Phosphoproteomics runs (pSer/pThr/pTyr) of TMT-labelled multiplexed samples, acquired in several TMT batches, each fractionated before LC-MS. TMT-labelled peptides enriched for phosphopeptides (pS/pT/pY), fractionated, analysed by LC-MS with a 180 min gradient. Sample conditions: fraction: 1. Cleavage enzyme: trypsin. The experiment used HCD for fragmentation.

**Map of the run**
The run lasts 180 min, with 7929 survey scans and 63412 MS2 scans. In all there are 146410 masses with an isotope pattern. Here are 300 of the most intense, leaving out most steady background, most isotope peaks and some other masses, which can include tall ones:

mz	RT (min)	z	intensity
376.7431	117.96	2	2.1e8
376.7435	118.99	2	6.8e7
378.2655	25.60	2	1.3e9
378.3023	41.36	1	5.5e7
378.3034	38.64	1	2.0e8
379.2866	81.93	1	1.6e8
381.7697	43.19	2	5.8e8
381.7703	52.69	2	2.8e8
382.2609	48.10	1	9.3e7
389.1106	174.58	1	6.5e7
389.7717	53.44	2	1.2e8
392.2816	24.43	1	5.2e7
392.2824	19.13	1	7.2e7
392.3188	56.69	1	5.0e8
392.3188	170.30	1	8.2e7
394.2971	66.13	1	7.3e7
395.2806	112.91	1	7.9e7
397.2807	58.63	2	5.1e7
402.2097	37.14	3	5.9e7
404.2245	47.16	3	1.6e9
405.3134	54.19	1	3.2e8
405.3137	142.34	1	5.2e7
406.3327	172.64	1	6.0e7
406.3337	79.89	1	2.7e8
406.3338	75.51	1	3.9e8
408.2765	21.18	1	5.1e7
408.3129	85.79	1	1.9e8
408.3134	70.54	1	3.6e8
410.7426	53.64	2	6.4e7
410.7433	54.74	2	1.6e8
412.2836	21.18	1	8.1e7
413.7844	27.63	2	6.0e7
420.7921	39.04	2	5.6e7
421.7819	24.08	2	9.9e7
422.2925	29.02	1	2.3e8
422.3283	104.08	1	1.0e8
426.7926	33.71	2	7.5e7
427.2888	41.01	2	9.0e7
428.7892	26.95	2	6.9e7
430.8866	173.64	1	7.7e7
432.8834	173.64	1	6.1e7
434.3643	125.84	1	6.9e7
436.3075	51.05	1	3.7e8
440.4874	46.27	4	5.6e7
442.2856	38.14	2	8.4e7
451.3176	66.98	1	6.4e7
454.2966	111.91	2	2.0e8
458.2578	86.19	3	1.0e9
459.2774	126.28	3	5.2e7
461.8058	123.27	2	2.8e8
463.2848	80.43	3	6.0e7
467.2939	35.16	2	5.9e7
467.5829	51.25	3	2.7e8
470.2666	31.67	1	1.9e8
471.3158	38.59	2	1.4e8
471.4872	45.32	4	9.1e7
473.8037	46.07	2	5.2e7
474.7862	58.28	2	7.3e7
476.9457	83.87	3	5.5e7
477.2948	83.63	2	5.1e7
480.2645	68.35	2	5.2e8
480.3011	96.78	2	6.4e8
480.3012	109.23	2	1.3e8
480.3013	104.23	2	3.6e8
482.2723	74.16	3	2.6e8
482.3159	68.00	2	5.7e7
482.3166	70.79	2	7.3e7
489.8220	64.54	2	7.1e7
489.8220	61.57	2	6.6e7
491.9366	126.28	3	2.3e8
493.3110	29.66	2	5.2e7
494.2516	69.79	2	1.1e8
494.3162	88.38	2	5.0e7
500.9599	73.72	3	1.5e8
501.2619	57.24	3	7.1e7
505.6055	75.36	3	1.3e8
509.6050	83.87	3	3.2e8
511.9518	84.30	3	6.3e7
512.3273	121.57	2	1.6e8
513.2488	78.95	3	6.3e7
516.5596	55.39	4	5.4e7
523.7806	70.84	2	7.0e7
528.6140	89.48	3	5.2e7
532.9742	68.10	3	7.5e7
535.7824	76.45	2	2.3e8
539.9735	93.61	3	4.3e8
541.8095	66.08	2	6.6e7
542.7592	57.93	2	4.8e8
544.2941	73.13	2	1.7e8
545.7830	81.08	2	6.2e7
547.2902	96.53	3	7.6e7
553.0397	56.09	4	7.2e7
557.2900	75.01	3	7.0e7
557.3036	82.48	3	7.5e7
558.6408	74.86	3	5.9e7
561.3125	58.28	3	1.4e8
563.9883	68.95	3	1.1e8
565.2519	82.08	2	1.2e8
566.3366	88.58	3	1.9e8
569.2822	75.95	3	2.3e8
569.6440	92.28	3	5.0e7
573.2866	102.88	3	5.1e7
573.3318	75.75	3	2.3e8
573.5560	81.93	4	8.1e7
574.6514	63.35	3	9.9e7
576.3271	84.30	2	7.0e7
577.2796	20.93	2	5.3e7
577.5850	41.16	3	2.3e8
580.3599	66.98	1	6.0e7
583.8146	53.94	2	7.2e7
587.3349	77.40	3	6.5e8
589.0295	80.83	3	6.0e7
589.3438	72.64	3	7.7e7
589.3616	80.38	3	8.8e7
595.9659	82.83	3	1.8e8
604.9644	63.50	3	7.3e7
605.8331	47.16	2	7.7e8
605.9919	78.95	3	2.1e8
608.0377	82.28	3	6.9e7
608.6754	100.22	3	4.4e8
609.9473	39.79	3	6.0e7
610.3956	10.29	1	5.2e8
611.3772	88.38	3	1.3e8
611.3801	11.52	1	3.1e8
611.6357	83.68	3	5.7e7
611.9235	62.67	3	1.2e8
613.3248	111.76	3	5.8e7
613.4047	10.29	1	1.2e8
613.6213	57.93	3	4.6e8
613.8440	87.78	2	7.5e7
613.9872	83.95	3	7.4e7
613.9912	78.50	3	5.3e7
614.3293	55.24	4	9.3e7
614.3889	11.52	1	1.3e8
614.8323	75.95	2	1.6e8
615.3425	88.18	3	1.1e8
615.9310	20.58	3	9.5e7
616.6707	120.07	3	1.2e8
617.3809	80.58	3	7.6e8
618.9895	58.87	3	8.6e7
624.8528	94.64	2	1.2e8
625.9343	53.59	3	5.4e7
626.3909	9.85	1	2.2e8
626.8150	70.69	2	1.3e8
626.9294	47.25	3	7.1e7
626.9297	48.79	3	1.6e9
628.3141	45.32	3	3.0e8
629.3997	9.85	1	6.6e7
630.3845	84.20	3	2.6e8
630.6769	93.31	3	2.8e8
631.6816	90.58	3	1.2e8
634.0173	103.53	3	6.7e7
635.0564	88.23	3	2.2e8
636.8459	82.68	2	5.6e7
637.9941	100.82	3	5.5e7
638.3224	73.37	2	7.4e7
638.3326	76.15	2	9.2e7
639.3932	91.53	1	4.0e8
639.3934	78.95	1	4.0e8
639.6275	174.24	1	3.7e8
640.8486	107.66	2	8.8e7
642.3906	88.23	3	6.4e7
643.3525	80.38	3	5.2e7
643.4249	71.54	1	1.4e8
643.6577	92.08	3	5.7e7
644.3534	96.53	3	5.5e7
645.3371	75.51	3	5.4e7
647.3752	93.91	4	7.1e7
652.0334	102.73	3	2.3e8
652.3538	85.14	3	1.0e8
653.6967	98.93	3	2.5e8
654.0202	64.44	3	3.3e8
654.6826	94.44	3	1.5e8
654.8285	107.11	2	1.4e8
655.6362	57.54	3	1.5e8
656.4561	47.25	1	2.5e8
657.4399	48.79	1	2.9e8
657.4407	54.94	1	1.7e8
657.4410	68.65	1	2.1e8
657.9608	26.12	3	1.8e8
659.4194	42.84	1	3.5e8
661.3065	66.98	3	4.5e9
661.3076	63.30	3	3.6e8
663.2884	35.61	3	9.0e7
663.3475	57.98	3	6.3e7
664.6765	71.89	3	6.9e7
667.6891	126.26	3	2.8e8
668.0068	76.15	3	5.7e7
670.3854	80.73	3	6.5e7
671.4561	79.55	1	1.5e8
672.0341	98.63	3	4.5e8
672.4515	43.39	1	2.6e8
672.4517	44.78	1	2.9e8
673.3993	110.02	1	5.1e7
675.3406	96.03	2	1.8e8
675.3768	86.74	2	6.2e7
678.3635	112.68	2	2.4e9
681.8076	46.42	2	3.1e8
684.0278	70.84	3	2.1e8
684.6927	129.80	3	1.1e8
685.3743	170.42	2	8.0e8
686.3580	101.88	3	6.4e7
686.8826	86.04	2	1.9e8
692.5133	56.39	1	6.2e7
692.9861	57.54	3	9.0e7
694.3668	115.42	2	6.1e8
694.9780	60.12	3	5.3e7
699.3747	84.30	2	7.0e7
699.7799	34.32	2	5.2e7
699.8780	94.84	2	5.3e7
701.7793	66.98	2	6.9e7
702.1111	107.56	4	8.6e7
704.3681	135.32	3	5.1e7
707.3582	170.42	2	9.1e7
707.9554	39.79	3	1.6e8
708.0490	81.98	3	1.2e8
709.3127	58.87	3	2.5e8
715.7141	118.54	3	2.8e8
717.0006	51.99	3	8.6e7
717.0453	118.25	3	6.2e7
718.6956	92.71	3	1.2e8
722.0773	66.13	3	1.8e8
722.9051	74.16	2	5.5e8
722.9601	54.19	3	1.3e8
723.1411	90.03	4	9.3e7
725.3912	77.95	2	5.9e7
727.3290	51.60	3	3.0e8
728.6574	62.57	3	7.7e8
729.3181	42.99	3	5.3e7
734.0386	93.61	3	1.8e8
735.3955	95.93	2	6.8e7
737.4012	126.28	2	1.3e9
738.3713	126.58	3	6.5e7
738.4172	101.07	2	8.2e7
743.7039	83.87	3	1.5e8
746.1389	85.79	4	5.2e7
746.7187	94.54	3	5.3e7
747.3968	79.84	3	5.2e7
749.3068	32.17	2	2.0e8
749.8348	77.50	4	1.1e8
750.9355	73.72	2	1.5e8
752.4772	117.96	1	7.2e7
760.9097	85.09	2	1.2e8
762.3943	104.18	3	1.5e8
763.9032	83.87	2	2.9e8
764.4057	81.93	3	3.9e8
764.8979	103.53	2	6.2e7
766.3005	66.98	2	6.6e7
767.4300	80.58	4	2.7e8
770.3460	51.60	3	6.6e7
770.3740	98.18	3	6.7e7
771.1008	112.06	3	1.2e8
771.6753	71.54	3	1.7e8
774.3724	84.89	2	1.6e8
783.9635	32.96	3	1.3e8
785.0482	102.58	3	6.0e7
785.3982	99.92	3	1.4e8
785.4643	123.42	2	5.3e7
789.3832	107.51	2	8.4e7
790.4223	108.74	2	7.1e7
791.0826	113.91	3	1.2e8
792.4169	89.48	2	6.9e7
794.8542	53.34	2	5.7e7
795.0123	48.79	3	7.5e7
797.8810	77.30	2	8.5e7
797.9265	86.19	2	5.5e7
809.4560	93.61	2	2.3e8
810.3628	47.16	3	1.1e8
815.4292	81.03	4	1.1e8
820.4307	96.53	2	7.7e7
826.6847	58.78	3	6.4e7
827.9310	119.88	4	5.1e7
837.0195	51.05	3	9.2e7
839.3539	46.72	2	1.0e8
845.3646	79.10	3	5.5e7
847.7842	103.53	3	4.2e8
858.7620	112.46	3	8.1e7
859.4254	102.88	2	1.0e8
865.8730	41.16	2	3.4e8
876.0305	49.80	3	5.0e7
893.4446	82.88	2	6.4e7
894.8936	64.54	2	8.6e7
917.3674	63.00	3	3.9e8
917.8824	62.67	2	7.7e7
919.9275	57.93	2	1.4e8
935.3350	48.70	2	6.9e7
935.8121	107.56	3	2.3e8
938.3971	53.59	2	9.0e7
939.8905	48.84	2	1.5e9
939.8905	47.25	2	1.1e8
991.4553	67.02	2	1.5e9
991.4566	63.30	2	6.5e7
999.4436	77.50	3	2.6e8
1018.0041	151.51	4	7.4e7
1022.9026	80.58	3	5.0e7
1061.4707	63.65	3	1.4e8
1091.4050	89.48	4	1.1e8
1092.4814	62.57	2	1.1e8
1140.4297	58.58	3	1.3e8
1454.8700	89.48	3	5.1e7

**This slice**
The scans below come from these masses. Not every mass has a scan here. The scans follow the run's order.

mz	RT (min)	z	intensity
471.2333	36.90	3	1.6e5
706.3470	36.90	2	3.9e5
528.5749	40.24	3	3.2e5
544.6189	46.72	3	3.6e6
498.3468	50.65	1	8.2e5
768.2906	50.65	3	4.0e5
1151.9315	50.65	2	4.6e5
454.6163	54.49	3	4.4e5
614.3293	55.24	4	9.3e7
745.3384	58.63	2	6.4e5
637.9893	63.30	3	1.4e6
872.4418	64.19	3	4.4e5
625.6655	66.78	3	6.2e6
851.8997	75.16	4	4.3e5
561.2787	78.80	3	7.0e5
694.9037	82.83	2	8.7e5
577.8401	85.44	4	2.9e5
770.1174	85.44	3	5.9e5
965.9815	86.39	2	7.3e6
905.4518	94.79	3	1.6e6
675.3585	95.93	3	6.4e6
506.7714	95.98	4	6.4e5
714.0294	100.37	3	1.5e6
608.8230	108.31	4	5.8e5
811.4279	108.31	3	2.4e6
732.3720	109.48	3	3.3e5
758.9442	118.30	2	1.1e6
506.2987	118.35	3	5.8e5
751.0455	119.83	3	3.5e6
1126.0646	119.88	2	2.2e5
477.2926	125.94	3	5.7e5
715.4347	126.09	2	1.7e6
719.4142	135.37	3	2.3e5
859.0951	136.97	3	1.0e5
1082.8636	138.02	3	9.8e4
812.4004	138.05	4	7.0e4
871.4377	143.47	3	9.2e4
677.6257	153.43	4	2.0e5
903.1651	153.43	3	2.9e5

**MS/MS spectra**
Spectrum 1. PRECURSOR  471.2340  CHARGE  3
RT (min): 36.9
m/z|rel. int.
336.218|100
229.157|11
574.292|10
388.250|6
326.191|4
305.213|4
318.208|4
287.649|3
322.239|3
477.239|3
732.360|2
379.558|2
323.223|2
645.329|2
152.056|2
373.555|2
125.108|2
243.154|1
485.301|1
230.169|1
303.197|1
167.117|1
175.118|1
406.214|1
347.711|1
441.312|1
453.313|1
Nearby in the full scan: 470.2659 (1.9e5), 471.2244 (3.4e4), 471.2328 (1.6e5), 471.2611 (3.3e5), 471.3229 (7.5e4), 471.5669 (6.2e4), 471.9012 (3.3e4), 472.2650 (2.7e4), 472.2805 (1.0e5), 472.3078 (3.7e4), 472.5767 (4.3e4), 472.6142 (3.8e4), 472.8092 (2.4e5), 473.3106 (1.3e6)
What each peak is:
mz,ion
175.118,y1
287.649,y5(2+)
305.213,cleaved tag
477.239,y4
485.301,b2-98
574.292,y5
645.329,y6
732.360,y7
Best match: (+304.21)-T(+79.97)PPSAPSQSR
Chance of being right: 90%

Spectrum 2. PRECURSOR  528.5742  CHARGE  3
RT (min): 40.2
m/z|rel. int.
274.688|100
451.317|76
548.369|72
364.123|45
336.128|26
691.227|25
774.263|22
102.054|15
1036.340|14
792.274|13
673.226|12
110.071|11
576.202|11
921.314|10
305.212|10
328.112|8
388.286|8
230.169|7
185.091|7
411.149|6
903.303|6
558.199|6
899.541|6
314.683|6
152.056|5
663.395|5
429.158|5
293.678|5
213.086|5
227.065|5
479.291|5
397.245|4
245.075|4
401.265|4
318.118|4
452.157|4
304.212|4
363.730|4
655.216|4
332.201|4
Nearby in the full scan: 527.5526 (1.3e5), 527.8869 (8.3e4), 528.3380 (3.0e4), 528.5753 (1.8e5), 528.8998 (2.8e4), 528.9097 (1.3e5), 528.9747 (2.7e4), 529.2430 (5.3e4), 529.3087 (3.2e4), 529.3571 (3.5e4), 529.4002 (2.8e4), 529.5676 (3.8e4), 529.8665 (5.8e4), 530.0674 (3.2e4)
What each peak is:
mz,ion
110.071,immonium H
185.091,internal-DP-28
213.086,internal-DP
274.688,y2(2+)
305.212,cleaved tag
332.201,y3(2+)
451.317,y1
452.157,b4-18(2+)
548.369,y2
558.199,b6-18(2+)
663.395,y3
903.303,b4-18
921.314,b4
1036.340,b5
Best match: (+304.21)-MT(+79.97)S(+79.97)HDPK(+304.21)
Chance of being right: 75%

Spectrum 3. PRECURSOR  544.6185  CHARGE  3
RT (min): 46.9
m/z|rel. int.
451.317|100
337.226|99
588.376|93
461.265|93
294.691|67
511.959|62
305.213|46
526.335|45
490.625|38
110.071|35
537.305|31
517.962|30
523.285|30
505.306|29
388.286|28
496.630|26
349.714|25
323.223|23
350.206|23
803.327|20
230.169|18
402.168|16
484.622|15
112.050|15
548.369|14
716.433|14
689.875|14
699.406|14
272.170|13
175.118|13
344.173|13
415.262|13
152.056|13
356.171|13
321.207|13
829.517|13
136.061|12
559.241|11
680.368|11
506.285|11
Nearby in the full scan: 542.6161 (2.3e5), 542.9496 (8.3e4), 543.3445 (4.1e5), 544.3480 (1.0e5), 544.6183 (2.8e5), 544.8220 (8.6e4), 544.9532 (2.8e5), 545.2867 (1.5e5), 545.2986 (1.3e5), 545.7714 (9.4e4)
What each peak is:
mz,ion
110.071,immonium H
294.691,y2(2+)
305.213,cleaved tag
350.206,y3-17(2+)
415.262,y4(2+)
451.317,y1
461.265,b2-98
505.306,y6-64(2+)
511.959,precursor-98(3+)
523.285,precursor-64(3+)
537.305,y6(2+)
559.241,b2
588.376,y2
699.406,y3-17
716.433,y3
803.327,b4
829.517,y4
Best match: (+304.21)-SS(+79.97)PM(+15.99)LQHK(+304.21)
Chance of being right: 85%
Competing matches: (+304.21)-S(+79.97)SPM(+15.99)LQHK(+304.21) (15%)
The site of the modification is ambiguous.

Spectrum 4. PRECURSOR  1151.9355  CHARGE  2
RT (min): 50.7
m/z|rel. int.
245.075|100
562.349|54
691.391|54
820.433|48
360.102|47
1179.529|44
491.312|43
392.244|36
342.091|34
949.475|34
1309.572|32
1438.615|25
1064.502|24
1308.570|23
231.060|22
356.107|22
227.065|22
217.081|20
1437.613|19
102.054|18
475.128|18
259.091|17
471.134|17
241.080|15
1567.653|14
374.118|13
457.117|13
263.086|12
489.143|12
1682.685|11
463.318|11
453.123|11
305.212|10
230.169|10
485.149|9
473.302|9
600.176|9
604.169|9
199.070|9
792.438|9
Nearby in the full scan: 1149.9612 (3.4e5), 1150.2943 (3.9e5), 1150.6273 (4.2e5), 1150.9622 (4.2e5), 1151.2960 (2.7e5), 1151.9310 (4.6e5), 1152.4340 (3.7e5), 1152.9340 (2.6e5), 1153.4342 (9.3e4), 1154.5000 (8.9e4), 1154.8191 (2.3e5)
What each peak is:
mz,ion
102.054,immonium E
231.060,internal-DD
241.080,internal-EE-18
245.075,y2-18
259.091,internal-EE
263.086,y2
305.212,cleaved tag
356.107,internal-EED-18
360.102,y3-18
374.118,internal-EED
392.244,b1
463.318,a2
473.302,b2-18
475.128,y4-18
489.143,internal-EEDD
491.312,b2
562.349,b3
604.169,y5-18
691.391,b4
792.438,a5
820.433,b5
949.475,b6
1064.502,b7
1179.529,b8
1308.570,b9
1309.572,b9 iso1
1437.613,b10
1438.615,b10 iso1
Best match: (+304.21)-SVAEEEDDEEEDEDDED
Chance of being right: 99%

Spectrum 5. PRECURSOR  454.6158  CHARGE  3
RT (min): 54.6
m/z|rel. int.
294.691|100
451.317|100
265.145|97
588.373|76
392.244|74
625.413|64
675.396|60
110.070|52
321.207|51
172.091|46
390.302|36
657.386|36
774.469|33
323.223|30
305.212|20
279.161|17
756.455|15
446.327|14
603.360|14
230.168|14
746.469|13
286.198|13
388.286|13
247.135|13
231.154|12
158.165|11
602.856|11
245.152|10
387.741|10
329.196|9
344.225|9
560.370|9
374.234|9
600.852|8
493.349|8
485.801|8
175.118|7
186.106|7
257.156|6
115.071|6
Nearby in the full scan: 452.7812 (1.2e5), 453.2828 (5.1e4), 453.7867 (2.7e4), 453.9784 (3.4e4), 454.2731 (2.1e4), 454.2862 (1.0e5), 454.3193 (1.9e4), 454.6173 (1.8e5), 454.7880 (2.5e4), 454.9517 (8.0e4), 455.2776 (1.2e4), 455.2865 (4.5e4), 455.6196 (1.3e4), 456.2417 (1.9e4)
What each peak is:
mz,ion
110.070,immonium H
294.691,y2(2+)
305.212,cleaved tag
329.196,y3(2+)
390.302,a1
451.317,y1
588.373,y2
657.386,y3
746.469,a5
756.455,y4
774.469,b5
Best match: (+304.21)-LTSVS(-18.01)HK(+304.21)
Chance of being right: 45%
Competing matches: (+304.21)-LTS(-18.01)VSHK(+304.21) (20%); (+304.21)-LT(-18.01)SVSHK(+304.21) (15%)
The site of the modification is ambiguous.

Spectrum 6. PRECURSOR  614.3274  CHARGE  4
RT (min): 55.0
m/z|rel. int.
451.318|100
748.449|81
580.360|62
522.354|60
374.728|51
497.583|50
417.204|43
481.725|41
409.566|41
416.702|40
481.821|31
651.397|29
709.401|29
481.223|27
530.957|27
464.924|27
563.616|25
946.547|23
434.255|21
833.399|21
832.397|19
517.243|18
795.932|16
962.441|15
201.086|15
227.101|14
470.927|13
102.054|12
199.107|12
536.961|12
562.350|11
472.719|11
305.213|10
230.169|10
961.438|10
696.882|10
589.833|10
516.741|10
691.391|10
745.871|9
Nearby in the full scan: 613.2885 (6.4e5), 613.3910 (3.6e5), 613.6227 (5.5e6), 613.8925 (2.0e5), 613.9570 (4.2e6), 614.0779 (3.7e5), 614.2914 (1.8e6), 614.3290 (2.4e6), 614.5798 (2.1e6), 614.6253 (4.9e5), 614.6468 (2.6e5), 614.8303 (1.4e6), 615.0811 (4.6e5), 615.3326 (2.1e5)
What each peak is:
mz,ion
102.054,immonium E
305.213,cleaved tag
374.728,y4(2+)
451.318,y1
481.821,b3-98(2+)
522.354,y2
589.833,precursor-98(4+)
651.397,y3
745.871,b7-18(2+)
748.449,y4
946.547,y6
Best match: (+304.21)-K(+304.21)RS(+79.97)PS(+79.97)PSPTPEAK(+304.21)
Chance of being right: 50%
Competing matches: (+304.21)-K(+304.21)RS(+79.97)PSPS(+79.97)PTPEAK(+304.21) (45%)
The site of the modification is ambiguous.

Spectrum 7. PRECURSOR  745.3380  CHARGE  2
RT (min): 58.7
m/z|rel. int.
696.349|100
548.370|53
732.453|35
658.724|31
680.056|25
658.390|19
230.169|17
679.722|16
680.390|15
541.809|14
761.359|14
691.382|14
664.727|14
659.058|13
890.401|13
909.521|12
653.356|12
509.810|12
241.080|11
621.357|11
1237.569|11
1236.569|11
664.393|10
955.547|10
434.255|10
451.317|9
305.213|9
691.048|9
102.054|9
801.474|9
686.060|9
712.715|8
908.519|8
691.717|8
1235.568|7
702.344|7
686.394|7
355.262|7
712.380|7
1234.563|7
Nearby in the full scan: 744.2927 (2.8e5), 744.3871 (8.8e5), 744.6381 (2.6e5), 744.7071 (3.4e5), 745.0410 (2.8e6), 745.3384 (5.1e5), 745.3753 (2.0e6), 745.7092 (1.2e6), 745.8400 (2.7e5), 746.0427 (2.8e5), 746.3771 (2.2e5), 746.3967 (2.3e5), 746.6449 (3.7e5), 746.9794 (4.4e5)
What each peak is: no ion series assigned
Best match: no reliable match

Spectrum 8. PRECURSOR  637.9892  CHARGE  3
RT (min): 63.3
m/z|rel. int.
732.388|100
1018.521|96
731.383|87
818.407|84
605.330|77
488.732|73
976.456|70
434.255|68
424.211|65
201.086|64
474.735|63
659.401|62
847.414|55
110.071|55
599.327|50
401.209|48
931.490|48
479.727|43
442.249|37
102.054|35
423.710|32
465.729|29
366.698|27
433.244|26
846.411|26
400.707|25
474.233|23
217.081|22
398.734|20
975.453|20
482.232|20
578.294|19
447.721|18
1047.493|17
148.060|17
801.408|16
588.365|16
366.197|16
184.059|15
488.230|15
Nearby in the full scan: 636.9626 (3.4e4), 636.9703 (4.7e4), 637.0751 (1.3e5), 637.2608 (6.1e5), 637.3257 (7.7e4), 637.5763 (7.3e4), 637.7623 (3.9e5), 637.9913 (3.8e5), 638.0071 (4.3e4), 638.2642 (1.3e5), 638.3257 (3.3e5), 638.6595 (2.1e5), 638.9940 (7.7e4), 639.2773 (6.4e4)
What each peak is:
mz,ion
110.071,immonium H
398.734,b5-98(2+)
442.249,b6-98(2+)
447.721,b5(2+)
482.232,b6-18(2+)
578.294,y10(2+)
588.365,b3-98
599.327,y5-18
605.330,precursor-98(3+)
659.401,b4-98
818.407,y7
931.490,y8
1018.521,y9
Best match: (+304.21)-S(+79.97)LTAHSISNVQQSR
Chance of being right: 60%
Competing matches: (+304.21)-SLT(+79.97)AHSISNVQQSR (25%)
The site of the modification is ambiguous.

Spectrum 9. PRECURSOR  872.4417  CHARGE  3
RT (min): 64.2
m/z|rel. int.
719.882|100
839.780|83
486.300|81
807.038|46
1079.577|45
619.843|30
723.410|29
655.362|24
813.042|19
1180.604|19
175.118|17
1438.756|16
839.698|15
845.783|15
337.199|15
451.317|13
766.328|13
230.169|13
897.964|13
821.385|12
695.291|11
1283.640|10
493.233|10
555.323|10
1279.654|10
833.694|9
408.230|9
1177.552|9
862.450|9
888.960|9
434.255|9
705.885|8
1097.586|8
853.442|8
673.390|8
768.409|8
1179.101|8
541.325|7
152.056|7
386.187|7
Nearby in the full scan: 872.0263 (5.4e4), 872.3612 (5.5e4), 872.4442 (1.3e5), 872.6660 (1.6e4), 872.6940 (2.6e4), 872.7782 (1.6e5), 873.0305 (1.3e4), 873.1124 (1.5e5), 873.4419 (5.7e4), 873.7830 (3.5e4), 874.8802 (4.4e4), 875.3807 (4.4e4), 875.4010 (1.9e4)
What each peak is:
mz,ion
175.118,y1
486.300,y4
555.323,b4(2+)
619.843,b5(2+)
655.362,b6(2+)
719.882,b7(2+)
723.410,y7-98
768.409,b8(2+)
821.385,y7
839.780,precursor-98(3+)
853.442,b10-18(2+)
862.450,b10(2+)
888.960,b11-18(2+)
897.964,b11(2+)
1079.577,y11-98
1177.552,y11
1279.654,y13-98
1438.756,b7
Best match: (+304.21)-K(+304.21)ENEEAEPSTAPGT(+79.97)PTLR
Chance of being right: 98%

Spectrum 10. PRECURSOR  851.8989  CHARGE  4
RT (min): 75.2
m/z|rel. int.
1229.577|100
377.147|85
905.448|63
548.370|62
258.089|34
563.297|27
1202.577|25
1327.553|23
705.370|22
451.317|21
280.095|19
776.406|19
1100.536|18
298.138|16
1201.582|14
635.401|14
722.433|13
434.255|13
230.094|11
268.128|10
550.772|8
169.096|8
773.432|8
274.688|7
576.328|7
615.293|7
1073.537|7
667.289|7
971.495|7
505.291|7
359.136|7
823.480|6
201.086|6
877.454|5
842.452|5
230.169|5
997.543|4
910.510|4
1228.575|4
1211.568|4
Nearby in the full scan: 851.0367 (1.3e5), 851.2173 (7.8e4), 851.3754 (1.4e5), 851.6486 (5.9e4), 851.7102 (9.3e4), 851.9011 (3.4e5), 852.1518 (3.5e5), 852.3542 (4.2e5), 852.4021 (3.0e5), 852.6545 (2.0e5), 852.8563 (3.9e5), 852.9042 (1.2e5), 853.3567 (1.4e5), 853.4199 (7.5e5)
What each peak is:
mz,ion
274.688,y2(2+)
434.255,b1
451.317,y1
548.370,y2
563.297,b2
Best match: (+304.21)-EEEEDSTMEAGDQVSEDTVEMPLPK(+304.21) isolated at M+1
Chance of being right: 55%

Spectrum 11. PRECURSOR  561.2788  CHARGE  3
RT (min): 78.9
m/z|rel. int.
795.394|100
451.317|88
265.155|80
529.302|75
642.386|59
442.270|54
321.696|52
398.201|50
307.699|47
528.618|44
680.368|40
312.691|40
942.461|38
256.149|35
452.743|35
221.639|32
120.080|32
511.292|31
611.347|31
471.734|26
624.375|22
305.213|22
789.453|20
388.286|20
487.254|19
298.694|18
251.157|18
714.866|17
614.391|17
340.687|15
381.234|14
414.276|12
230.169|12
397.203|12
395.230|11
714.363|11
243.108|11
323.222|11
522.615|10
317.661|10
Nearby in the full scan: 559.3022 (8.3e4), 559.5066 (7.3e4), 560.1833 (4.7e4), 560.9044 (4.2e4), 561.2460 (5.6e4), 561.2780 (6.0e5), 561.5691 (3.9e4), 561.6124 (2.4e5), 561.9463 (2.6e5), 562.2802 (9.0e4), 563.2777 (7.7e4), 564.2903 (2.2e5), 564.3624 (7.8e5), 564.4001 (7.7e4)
What each peak is:
mz,ion
120.080,immonium F
221.639,b1(2+)
256.149,b2-18(2+)
265.155,b2(2+)
305.213,cleaved tag
312.691,b3-18(2+)
321.696,b3(2+)
340.687,y3-98(2+)
395.230,b4(2+)
398.201,y4-98(2+)
414.276,a1
442.270,b1
451.317,y1
452.743,b5(2+)
471.734,y5-98(2+)
487.254,b6-98(2+)
511.292,b2-18
528.618,precursor-98(3+)
529.302,b2
611.347,y2
614.391,a3
624.375,b3-18
642.386,b3
680.368,y3-98
789.453,b4
795.394,y4-98
942.461,y5-98
Best match: (+304.21)-HSLFDS(+79.97)C(+57.02)K(+304.21)
Chance of being right: 99%

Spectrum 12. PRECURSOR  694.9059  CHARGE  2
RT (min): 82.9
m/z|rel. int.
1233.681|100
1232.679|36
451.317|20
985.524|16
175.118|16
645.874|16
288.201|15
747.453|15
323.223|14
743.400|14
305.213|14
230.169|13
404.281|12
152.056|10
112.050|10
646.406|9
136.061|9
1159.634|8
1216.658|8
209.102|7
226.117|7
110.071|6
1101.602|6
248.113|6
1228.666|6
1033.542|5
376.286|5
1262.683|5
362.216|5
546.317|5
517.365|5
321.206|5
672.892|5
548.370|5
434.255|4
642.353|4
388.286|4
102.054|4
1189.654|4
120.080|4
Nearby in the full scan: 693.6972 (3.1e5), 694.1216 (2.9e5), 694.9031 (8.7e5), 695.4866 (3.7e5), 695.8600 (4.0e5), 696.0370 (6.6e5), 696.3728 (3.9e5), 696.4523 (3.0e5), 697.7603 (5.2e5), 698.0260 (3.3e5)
What each peak is:
mz,ion
102.054,immonium E
175.118,y1
288.201,y2
305.213,cleaved tag
376.286,a1
404.281,b1
517.365,b2
642.353,y5
646.406,b3
743.400,y6
747.453,b4
985.524,y8
1101.602,b7
Best match: (+304.21)-VLETPQEIR
Chance of being right: 98%

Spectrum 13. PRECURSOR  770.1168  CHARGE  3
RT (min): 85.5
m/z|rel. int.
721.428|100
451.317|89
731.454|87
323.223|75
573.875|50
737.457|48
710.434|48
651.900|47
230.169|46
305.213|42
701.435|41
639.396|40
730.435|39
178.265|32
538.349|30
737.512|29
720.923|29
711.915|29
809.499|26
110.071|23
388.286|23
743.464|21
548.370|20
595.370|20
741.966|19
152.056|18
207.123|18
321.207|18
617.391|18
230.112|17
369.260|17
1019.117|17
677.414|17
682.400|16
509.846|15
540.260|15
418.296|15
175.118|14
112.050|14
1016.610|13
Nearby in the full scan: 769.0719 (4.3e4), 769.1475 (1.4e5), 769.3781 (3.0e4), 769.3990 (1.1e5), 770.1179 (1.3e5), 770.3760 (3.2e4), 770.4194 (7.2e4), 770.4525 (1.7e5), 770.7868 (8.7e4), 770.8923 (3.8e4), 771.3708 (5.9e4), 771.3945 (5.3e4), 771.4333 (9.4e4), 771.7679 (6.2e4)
What each peak is:
mz,ion
305.213,cleaved tag
369.260,b1(2+)
451.317,y1
509.846,b4(2+)
538.349,y2
573.875,b5(2+)
617.391,b6(2+)
639.396,y3
651.900,b7-98(2+)
701.435,b8-98(2+)
710.434,y4
737.457,precursor-98(3+)
737.512,b1
809.499,y5
Best match: (+304.21)-K(+304.21)PALQSS(+79.97)VVATSK(+304.21)
Chance of being right: 95%

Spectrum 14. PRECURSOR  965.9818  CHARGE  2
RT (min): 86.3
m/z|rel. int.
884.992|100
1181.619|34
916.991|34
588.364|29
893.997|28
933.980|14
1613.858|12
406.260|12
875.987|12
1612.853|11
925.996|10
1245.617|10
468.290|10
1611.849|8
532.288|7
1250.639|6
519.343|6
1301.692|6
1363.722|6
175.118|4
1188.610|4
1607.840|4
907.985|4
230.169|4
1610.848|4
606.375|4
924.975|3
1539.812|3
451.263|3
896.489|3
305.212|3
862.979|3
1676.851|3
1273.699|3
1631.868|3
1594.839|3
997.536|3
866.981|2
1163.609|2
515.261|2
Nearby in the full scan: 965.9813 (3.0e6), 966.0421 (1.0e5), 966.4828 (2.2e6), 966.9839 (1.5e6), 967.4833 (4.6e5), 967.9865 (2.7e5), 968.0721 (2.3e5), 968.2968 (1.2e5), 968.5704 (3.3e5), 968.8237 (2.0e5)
What each peak is:
mz,ion
175.118,y1
305.212,cleaved tag
406.260,b1
468.290,y4-64
515.261,y4-17
519.343,b2
532.288,y4
588.364,b3-98
896.489,y8-64
916.991,precursor-98(2+)
933.980,precursor-64(2+)
997.536,y9-64
1181.619,y11-64
1188.610,b9-98
1245.617,y11
1301.692,b10-98
Best match: (+304.21)-TIS(+79.97)PSTSNNIPLM(+15.99)R
Chance of being right: 80%

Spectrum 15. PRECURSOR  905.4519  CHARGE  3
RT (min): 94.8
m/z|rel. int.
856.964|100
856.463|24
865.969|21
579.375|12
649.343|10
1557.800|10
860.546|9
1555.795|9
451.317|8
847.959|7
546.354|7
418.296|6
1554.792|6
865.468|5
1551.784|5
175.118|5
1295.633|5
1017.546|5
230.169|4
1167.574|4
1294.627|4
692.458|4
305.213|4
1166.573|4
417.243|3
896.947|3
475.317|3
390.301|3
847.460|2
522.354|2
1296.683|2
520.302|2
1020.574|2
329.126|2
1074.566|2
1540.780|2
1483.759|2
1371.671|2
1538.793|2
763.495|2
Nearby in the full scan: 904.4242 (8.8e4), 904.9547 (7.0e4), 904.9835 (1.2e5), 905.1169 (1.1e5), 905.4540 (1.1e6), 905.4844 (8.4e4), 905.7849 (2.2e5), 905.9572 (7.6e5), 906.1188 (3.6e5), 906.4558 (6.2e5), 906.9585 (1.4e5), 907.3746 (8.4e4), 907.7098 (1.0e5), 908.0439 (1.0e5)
What each peak is:
mz,ion
305.213,cleaved tag
329.126,internal-AC(+57.02)P
451.317,y1
520.302,b3
522.354,y2
579.375,y3
649.343,b4
692.458,y4
763.495,y5
860.546,y6
1017.546,b8
1020.574,y7
1074.566,b9
1371.671,b14-98
Best match: (+304.21)-SGAEPSALGGGGGS(+79.97)PGAC(+57.02)PALGAK(+304.21)
Chance of being right: 99%

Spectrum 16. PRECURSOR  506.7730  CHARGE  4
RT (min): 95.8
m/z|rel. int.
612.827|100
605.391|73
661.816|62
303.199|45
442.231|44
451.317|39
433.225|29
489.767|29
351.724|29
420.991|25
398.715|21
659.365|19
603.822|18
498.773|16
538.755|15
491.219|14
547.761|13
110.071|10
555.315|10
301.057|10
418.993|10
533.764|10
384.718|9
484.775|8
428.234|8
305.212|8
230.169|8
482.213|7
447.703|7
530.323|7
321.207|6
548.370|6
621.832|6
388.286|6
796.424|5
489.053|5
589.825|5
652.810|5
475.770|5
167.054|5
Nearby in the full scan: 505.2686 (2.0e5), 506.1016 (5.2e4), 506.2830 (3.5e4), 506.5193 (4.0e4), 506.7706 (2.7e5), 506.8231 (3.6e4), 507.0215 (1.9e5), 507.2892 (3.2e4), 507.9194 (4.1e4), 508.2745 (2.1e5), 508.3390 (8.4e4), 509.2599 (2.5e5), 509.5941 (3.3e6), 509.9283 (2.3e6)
What each peak is:
mz,ion
110.071,immonium H
303.199,y3(2+)
305.212,cleaved tag
351.724,y4(2+)
398.715,b5-98(2+)
442.231,b6-98(2+)
447.703,b5(2+)
451.317,y1
482.213,b6-18(2+)
491.219,b6(2+)
498.773,b7-98(2+)
530.323,b3-98
538.755,b7-18(2+)
547.761,b7(2+)
555.315,b8-98(2+)
605.391,y3
612.827,b9-98(2+)
652.810,b9-18(2+)
659.365,b4-98
661.816,b9(2+)
796.424,b5-98
Best match: (+304.21)-VGS(+79.97)EHSLLDPPGK(+304.21)
Chance of being right: 85%

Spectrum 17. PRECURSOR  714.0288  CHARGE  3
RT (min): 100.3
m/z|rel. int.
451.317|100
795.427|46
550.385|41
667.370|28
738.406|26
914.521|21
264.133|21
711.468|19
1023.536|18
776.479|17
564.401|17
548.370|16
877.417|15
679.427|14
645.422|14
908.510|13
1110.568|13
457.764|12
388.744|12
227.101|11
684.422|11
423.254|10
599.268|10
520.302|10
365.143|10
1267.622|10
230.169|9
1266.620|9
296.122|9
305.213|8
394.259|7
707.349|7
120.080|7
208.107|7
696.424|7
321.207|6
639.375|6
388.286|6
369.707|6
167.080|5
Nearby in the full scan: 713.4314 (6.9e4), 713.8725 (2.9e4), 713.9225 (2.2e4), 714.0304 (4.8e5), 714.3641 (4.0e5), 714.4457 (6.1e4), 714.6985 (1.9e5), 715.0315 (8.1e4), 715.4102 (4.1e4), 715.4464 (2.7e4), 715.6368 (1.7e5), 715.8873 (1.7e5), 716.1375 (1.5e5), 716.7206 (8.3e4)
What each peak is:
mz,ion
120.080,immonium F
227.101,internal-PE
305.213,cleaved tag
388.744,y4(2+)
423.254,y5-98(2+)
451.317,y1
520.302,b3
550.385,y2
639.375,a4
667.370,b4
679.427,y3
738.406,b5
776.479,y4
795.427,b6
908.510,b7
1023.536,b8
1110.568,b9
1266.620,b11-98
1267.622,b11-98 iso1
Best match: (+304.21)-GTGFAGIDSSS(+79.97)PEVK(+304.21)
Chance of being right: 95%

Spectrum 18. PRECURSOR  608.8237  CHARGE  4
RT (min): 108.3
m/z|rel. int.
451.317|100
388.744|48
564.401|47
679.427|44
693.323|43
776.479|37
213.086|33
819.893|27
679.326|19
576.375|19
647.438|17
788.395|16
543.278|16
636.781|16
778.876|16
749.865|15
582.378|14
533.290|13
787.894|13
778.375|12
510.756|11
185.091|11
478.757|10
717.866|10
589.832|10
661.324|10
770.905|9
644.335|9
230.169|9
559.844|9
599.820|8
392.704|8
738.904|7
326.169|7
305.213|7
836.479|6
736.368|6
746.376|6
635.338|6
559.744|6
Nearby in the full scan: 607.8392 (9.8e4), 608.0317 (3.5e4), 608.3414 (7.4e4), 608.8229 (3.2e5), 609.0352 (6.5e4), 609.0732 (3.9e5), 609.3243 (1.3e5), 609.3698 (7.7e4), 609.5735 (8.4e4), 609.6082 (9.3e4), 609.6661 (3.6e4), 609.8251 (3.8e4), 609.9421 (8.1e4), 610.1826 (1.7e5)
What each peak is:
mz,ion
185.091,internal-PD-28
213.086,internal-PD
305.213,cleaved tag
326.169,internal-PDL
388.744,y4(2+)
451.317,y1
510.756,b6-98(2+)
559.744,b6(2+)
564.401,y2
636.781,b8(2+)
644.335,b9-98(2+)
679.427,y3
693.323,b9(2+)
749.865,b10(2+)
776.479,y4
778.375,b11(2+)
778.876,b11(2+) iso1
819.893,b12-18(2+)
Best match: (+304.21)-M(+15.99)DIDRS(+79.97)PGLLGTPDLK(+304.21)
Chance of being right: 80%

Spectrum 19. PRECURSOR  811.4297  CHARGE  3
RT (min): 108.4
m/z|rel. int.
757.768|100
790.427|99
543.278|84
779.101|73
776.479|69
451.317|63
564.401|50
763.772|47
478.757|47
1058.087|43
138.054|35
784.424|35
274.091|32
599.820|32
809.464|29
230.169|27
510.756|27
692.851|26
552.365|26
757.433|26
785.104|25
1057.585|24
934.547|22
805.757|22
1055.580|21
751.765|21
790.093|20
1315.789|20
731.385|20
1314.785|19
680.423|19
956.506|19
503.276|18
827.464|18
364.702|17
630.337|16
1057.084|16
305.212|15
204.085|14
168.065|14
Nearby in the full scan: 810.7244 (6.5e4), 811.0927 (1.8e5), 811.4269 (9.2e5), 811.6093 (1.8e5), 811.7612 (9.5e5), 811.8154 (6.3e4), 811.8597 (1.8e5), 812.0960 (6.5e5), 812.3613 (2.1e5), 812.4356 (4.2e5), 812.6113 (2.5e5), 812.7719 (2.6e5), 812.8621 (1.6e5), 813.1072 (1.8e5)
What each peak is:
mz,ion
305.212,cleaved tag
451.317,y1
503.276,b2-64
510.756,b6-98(2+)
564.401,y2
731.385,b4-64
776.479,y4
790.093,precursor-64(3+)
805.757,precursor-17(3+)
934.547,y6
1314.785,y10
1315.789,y10 iso1
Best match: (+304.21)-M(+15.99)DIDRS(+79.97)PGLLGTPDLK(+304.21)
Chance of being right: 55%

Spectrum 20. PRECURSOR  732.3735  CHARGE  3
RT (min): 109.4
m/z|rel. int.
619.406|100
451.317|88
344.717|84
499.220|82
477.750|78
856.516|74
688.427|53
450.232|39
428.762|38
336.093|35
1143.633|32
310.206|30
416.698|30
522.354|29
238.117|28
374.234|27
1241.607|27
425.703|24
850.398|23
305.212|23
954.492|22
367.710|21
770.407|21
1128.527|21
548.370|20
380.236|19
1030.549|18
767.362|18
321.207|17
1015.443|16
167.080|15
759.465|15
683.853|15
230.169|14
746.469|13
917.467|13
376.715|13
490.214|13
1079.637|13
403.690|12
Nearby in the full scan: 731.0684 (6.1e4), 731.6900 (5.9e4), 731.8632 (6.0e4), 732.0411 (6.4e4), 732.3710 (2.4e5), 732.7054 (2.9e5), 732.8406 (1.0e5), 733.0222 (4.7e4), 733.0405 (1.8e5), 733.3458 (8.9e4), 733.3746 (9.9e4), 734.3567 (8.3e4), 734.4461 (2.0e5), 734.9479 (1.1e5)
What each peak is:
mz,ion
305.212,cleaved tag
310.206,y3(2+)
336.093,internal-PAS(+79.97)
344.717,y4-98(2+)
380.236,y5-98(2+)
428.762,y6-98(2+)
451.317,y1
477.750,y6(2+)
522.354,y2
619.406,y3
688.427,y4-98
759.465,y5-98
767.362,b4
850.398,b5-18
856.516,y6-98
917.467,b6-98
954.492,y6
1015.443,b6
1030.549,b7-98
1128.527,b7
1143.633,b8-98
1241.607,b8
Best match: (+304.21)-S(+79.97)PPTTM(+15.99)LLPAS(+79.97)PAK(+304.21)
Chance of being right: 98%

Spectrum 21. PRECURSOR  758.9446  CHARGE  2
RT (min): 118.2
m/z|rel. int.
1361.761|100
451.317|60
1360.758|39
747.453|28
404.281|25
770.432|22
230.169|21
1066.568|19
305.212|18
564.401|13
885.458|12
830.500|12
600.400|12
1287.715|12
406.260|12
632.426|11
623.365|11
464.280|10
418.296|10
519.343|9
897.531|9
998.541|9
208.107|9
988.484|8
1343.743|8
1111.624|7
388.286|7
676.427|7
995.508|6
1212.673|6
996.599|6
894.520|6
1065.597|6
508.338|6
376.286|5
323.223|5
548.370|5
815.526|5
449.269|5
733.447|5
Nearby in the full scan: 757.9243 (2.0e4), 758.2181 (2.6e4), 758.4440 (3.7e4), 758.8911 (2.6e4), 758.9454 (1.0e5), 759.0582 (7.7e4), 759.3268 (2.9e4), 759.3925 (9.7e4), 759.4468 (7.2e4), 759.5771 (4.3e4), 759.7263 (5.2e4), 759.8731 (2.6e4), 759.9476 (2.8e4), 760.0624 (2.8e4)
What each peak is:
mz,ion
305.212,cleaved tag
406.260,b1
451.317,y1
519.343,b2
623.365,y3
632.426,b3
747.453,b4
770.432,y4
885.458,y5
894.520,b5
998.541,y6
1066.568,b7
1111.624,y7
Best match: (+304.21)-TLLDFGDK(+304.21)
Chance of being right: 99%

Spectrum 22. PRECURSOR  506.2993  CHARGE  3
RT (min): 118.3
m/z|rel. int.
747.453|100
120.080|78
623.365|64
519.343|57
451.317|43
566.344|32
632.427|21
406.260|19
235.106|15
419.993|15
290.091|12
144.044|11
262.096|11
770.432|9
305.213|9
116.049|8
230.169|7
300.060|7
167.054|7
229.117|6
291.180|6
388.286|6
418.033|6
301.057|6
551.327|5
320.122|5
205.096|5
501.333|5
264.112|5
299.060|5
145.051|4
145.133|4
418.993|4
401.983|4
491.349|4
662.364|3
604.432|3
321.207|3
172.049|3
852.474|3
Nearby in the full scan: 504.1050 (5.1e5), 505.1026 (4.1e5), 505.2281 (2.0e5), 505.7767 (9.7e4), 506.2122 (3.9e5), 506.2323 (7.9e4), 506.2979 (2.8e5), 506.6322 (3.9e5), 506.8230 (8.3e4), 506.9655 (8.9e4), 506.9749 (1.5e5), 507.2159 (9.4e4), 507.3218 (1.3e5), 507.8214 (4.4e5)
Same neutral mass as scan 21, at another charge and at about the same time. Recurring here: that scan's b1, b2, b3, b4, y1, y3 and y4.
What each peak is:
mz,ion
120.080,immonium F
205.096,internal-FG
229.117,internal-LD
305.213,cleaved tag
320.122,internal-DFG
406.260,b1
451.317,y1
491.349,a2
501.333,b2-18
519.343,b2
566.344,y2
604.432,a3
623.365,y3
632.427,b3
747.453,b4
770.432,y4
Best match: (+304.21)-TLLDFGDK(+304.21)
Chance of being right: 99%

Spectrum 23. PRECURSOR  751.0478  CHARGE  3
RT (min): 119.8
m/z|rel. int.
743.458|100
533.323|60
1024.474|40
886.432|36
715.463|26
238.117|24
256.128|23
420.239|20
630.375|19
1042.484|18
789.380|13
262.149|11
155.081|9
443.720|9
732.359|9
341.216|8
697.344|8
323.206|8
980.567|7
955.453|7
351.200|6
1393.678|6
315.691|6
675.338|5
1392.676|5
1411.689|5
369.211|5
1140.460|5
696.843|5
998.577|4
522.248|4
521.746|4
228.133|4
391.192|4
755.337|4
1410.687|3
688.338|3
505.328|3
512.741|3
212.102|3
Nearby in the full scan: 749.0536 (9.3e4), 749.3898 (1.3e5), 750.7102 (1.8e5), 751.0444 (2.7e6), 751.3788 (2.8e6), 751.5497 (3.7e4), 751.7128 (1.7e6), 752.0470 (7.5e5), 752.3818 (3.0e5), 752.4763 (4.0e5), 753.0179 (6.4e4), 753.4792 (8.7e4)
What each peak is:
mz,ion
155.081,internal-PG
212.102,internal-PGG
228.133,internal-NL
238.117,internal-PGT-18
256.128,internal-PGT
262.149,y2
369.211,internal-IPGT
391.192,y3
420.239,b1
443.720,y9(2+)
505.328,a2
521.746,y11-98(2+)
522.248,y11-98(2+) iso1
533.323,b2
630.375,b3
675.338,y6
715.463,a4
732.359,y7
743.458,b4
789.380,y8
886.432,y9
955.453,y10-98
980.567,b7-18
998.577,b7
1042.484,y11-98
1140.460,y11
1410.687,y15-98
1411.689,y15-98 iso1
Best match: (+304.21)-DLPIPGTISS(+79.97)PGGGNLESR
Chance of being right: 95%

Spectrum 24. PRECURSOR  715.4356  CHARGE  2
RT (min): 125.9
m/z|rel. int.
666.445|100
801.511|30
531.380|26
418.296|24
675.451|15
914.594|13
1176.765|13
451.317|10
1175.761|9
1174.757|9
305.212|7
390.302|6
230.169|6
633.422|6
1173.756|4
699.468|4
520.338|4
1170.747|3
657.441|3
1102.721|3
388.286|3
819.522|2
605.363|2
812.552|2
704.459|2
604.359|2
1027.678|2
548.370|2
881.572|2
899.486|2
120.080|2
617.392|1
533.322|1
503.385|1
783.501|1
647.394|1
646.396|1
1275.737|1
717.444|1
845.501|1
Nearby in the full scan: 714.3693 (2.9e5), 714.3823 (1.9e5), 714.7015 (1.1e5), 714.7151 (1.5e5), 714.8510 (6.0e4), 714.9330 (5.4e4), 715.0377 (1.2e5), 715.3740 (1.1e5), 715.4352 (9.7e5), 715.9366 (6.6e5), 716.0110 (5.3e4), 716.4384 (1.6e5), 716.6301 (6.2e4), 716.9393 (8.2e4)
What each peak is:
mz,ion
305.212,cleaved tag
390.302,a1
418.296,b1
451.317,y1
503.385,a2
520.338,y2-98
531.380,b2
633.422,y3-98
666.445,precursor-98(2+)
699.468,b4
704.459,y4-98
801.511,y5-98
812.552,b5
881.572,b6-98
899.486,y5
914.594,y6-98
Best match: (+304.21)-ILPALS(+79.97)K(+304.21)
Chance of being right: 90%
Competing matches: (+304.21)-LLPAIS(+79.97)K(+304.21) (5%)
The sequence fits with Ile and with Leu.

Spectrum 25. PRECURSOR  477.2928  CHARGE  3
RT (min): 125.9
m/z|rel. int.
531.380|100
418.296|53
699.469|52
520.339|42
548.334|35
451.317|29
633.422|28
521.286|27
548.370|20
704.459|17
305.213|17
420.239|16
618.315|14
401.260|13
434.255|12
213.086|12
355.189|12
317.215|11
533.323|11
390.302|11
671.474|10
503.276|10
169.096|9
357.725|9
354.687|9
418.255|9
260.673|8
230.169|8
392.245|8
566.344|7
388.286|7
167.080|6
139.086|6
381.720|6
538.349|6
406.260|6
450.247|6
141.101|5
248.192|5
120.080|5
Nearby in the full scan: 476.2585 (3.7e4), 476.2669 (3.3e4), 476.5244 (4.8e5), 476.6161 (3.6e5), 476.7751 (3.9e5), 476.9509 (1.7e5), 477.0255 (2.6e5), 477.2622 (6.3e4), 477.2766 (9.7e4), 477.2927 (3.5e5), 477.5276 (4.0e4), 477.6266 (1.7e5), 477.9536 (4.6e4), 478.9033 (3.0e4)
Same neutral mass as scan 24, in a different charge state and at about the same time. The peaks in common include scan 24's b1, b2, b4 and y1.
What each peak is:
mz,ion
141.101,internal-PA-28
169.096,internal-PA
260.673,y2-98(2+)
305.213,cleaved tag
317.215,y3-98(2+)
390.302,a1
401.260,y5-98(2+)
418.296,b1
450.247,y5(2+)
451.317,y1
520.339,y2-98
531.380,b2
618.315,y2
633.422,y3-98
671.474,a4
699.469,b4
704.459,y4-98
Best match: (+304.21)-ILPALS(+79.97)K(+304.21)
Chance of being right: 90%
Competing matches: (+304.21)-LLPAIS(+79.97)K(+304.21) (5%)
The sequence fits with Ile and with Leu.

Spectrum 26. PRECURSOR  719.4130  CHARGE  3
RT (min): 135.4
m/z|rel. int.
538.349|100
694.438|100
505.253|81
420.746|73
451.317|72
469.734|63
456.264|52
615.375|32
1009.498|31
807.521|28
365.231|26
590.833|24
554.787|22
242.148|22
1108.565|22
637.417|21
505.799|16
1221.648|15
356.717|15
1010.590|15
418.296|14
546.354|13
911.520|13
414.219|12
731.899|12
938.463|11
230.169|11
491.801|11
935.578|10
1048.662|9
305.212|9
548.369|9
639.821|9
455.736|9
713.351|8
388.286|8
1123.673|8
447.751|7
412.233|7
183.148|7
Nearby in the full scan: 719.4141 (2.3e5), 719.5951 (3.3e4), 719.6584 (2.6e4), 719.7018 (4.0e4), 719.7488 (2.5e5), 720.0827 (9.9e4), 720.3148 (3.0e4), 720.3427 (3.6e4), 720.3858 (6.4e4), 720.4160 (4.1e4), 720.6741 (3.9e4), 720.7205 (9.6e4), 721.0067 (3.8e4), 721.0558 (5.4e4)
What each peak is:
mz,ion
242.148,internal-LQ
305.212,cleaved tag
418.296,b1
451.317,y1
538.349,y2
546.354,b2
615.375,b3-98
637.417,y3
694.438,y4
713.351,b3
807.521,y5
911.520,b6-98
935.578,y6
938.463,b5
1009.498,b6
1010.590,b7-98
1048.662,y7
1108.565,b7
1123.673,b8-98
1221.648,b8
Best match: (+304.21)-LQS(+79.97)PQAVLQLGVSK(+304.21)
Chance of being right: 99%

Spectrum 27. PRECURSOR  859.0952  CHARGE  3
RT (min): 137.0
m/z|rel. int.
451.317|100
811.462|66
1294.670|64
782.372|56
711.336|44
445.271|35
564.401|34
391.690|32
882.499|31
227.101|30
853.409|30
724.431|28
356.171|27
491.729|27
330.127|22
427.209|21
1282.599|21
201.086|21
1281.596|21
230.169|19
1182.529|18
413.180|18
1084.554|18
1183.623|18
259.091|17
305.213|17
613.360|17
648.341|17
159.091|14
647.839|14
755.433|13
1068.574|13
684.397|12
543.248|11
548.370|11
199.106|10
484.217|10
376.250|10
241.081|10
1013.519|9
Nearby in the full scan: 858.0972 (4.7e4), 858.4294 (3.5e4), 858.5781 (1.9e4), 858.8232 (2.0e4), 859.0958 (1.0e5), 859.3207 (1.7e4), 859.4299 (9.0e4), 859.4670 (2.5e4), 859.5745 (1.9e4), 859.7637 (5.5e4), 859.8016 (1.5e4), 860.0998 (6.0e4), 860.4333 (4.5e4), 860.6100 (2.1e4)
What each peak is:
mz,ion
159.091,immonium W
199.106,internal-PE-28
201.086,internal-AE
227.101,internal-PE
241.081,internal-EE-18
259.091,internal-EE
305.213,cleaved tag
330.127,internal-AEE
376.250,b1
413.180,internal-PEW
445.271,b2-98
451.317,y1
484.217,internal-PEWA
543.248,b2
564.401,y2
613.360,b4-98
647.839,y8(2+)
648.341,y8(2+) iso1
684.397,b5-98
711.336,b4
724.431,y3
755.433,b6-98
782.372,b5
811.462,y4
853.409,b6
882.499,y5
1013.519,b8-98
1068.574,y6
1084.554,b9-98
1182.529,b9
1183.623,b10-98
1281.596,b10
1282.599,b10 iso1
1294.670,y8
Best match: (+304.21)-AS(+79.97)PAAAEEAVPEWASC(+57.02)LK(+304.21)
Chance of being right: 99%

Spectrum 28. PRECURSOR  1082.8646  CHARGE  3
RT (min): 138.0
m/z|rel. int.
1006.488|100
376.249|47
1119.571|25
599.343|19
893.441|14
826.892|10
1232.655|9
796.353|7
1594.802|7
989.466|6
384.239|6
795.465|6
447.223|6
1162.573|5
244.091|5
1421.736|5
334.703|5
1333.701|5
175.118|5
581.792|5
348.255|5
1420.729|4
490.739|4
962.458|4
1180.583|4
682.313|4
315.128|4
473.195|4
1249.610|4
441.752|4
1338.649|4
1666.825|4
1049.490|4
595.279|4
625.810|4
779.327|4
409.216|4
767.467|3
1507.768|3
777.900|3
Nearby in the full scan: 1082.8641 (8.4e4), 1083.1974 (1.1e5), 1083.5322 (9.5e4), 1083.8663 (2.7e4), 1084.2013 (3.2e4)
What each peak is:
mz,ion
175.118,y1
244.091,internal-DQ
315.128,internal-ADQ
348.255,a1
376.249,b1
409.216,y3
595.279,y5
599.343,b4-98
682.313,y6
779.327,y7-17
795.465,b6-98
796.353,y7
893.441,b6
962.458,b7-18
989.466,y9-17
1006.488,y9
1049.490,b8-18
1119.571,y10
1162.573,b9-18
1180.583,b9
1232.655,y11
1249.610,b10-18
1333.701,y12
1338.649,b11
1420.729,y13
1421.736,y13 iso1
1507.768,y14
1594.802,y15
Best match: (+304.21)-APGS(+79.97)PVSSLSADQASSSTLLPLNSGEFSR
Chance of being right: 98%

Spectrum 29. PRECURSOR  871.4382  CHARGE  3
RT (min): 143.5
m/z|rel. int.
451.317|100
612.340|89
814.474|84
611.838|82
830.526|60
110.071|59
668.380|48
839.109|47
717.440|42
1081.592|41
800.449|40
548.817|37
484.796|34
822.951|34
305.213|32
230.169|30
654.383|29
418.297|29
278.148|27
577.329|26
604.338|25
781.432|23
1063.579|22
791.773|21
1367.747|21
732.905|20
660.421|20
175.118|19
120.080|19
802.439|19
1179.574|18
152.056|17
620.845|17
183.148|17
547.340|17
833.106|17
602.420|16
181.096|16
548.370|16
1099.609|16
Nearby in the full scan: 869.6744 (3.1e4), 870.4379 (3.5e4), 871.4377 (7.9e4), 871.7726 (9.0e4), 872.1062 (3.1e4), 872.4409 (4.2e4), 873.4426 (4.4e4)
What each peak is:
mz,ion
110.071,immonium H
175.118,y1
305.213,cleaved tag
418.297,b1
547.340,b2
548.817,b7(2+)
577.329,b8(2+)
604.338,y6
611.838,b9-98(2+)
612.340,b9-98(2+) iso1
660.421,b3
668.380,b10-98(2+)
717.440,b4
814.474,y8
830.526,b5
1081.592,y11-98
1179.574,y11
Best match: (+304.21)-LELGLHEGS(+79.97)LPTS(+79.97)PLGSIATR
Chance of being right: 95%

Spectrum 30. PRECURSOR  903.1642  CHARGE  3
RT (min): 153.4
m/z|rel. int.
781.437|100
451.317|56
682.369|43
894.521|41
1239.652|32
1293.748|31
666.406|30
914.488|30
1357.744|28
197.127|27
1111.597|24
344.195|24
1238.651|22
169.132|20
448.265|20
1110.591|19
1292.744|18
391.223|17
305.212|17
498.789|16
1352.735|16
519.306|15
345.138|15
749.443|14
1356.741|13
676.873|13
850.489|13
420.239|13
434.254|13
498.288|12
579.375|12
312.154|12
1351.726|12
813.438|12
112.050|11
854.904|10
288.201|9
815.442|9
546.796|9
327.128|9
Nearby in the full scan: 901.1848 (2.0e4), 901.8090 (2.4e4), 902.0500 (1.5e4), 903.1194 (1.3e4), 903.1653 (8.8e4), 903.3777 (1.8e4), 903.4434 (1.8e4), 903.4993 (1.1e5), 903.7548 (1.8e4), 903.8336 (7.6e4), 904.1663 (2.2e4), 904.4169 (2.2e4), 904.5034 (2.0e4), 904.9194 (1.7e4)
What each peak is:
mz,ion
169.132,internal-PV-28
197.127,internal-PV
305.212,cleaved tag
327.128,internal-TDQ-18
344.195,internal-PVF
345.138,internal-TDQ
420.239,b1
451.317,y1
519.306,b2
579.375,y2
666.406,y3
682.369,b3
749.443,y4-64
781.437,b4
813.438,y4
850.489,y5-64
894.521,b5
914.488,y5
1110.591,b7
1111.597,b7 iso1
1238.651,b8
1239.652,b8 iso1
1292.744,y9-64
1351.726,b9
1352.735,b9 iso1
1356.741,y9
Best match: (+304.21)-DVYVITDQIPVFVTM(+15.99)SQK(+304.21)
Chance of being right: 99%

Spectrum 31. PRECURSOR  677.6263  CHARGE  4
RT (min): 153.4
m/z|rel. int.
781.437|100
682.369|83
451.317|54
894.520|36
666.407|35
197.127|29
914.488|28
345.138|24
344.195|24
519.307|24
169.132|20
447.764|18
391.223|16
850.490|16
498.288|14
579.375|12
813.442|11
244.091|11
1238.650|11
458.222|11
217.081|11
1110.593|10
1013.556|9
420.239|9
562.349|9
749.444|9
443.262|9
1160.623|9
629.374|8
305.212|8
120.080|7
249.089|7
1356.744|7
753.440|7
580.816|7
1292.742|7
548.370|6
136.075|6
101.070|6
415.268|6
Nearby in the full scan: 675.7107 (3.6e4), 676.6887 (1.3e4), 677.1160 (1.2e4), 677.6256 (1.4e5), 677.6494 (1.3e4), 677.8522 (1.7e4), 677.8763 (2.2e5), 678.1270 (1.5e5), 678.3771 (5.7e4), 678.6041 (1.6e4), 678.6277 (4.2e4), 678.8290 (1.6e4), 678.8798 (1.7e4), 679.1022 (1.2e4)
The same neutral mass as scan 30, at another charge and at about the same time. The peaks in common include scan 30's b7, b8, y1, y2, y3, y4, y5 and y9.
What each peak is:
mz,ion
101.070,immonium Q
120.080,immonium F
136.075,immonium Y
169.132,internal-PV-28
197.127,internal-PV
217.081,internal-TD
244.091,internal-DQ
249.089,internal-TM(+15.99)
305.212,cleaved tag
344.195,internal-PVF
345.138,internal-TDQ
420.239,b1
443.262,internal-PVFV
451.317,y1
458.222,internal-ITDQ
519.307,b2
562.349,y2-17
579.375,y2
580.816,y7(2+)
666.407,y3
682.369,b3
749.444,y4-64
753.440,a4
781.437,b4
813.442,y4
850.490,y5-64
894.520,b5
914.488,y5
1013.556,y6
1110.593,b7
1160.623,y7
1238.650,b8
1292.742,y9-64
1356.744,y9
Best match: (+304.21)-DVYVITDQIPVFVTM(+15.99)SQK(+304.21)
Chance of being right: 99%

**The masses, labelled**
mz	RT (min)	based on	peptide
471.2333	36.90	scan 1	(+304.21)-T(+79.97)PPSAPSQSR
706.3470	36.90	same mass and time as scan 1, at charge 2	(+304.21)-T(+79.97)PPSAPSQSR
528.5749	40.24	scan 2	(+304.21)-MT(+79.97)S(+79.97)HDPK(+304.21) (uncertain)
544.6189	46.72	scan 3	(+304.21)-SS(+79.97)PM(+15.99)LQHK(+304.21) (site uncertain)
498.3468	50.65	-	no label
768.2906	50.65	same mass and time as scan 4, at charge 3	(+304.21)-SVAEEEDDEEEDEDDED
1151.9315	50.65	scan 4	(+304.21)-SVAEEEDDEEEDEDDED
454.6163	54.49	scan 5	(+304.21)-LTSVS(-18.01)HK(+304.21) (site uncertain)
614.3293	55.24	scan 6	(+304.21)-K(+304.21)RS(+79.97)PS(+79.97)PSPTPEAK(+304.21) (site uncertain)
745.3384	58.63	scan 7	no label
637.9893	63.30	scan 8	(+304.21)-S(+79.97)LTAHSISNVQQSR (site uncertain)
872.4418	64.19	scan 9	(+304.21)-K(+304.21)ENEEAEPSTAPGT(+79.97)PTLR
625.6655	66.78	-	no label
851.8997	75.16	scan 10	(+304.21)-EEEEDSTMEAGDQVSEDTVEMPLPK(+304.21) isolated at M+1 (uncertain)
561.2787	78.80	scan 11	(+304.21)-HSLFDS(+79.97)C(+57.02)K(+304.21)
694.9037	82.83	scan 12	(+304.21)-VLETPQEIR
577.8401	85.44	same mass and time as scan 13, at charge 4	(+304.21)-K(+304.21)PALQSS(+79.97)VVATSK(+304.21)
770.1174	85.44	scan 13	(+304.21)-K(+304.21)PALQSS(+79.97)VVATSK(+304.21)
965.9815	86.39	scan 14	(+304.21)-TIS(+79.97)PSTSNNIPLM(+15.99)R (uncertain)
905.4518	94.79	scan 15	(+304.21)-SGAEPSALGGGGGS(+79.97)PGAC(+57.02)PALGAK(+304.21)
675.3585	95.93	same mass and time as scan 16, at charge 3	(+304.21)-VGS(+79.97)EHSLLDPPGK(+304.21)
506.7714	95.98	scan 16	(+304.21)-VGS(+79.97)EHSLLDPPGK(+304.21)
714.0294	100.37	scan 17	(+304.21)-GTGFAGIDSSS(+79.97)PEVK(+304.21)
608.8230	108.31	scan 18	(+304.21)-M(+15.99)DIDRS(+79.97)PGLLGTPDLK(+304.21) (uncertain)
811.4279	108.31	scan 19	(+304.21)-M(+15.99)DIDRS(+79.97)PGLLGTPDLK(+304.21) (uncertain)
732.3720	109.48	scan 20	(+304.21)-S(+79.97)PPTTM(+15.99)LLPAS(+79.97)PAK(+304.21)
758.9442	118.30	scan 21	(+304.21)-TLLDFGDK(+304.21)
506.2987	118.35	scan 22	(+304.21)-TLLDFGDK(+304.21)
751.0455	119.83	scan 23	(+304.21)-DLPIPGTISS(+79.97)PGGGNLESR
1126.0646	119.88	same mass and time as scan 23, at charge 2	(+304.21)-DLPIPGTISS(+79.97)PGGGNLESR
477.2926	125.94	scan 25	(+304.21)-ILPALS(+79.97)K(+304.21)
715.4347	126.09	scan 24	(+304.21)-ILPALS(+79.97)K(+304.21)
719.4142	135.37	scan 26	(+304.21)-LQS(+79.97)PQAVLQLGVSK(+304.21)
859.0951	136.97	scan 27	(+304.21)-AS(+79.97)PAAAEEAVPEWASC(+57.02)LK(+304.21)
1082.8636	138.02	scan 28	(+304.21)-APGS(+79.97)PVSSLSADQASSSTLLPLNSGEFSR
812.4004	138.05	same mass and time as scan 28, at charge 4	(+304.21)-APGS(+79.97)PVSSLSADQASSSTLLPLNSGEFSR
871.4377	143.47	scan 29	(+304.21)-LELGLHEGS(+79.97)LPTS(+79.97)PLGSIATR
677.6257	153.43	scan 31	(+304.21)-DVYVITDQIPVFVTM(+15.99)SQK(+304.21)
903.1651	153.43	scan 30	(+304.21)-DVYVITDQIPVFVTM(+15.99)SQK(+304.21)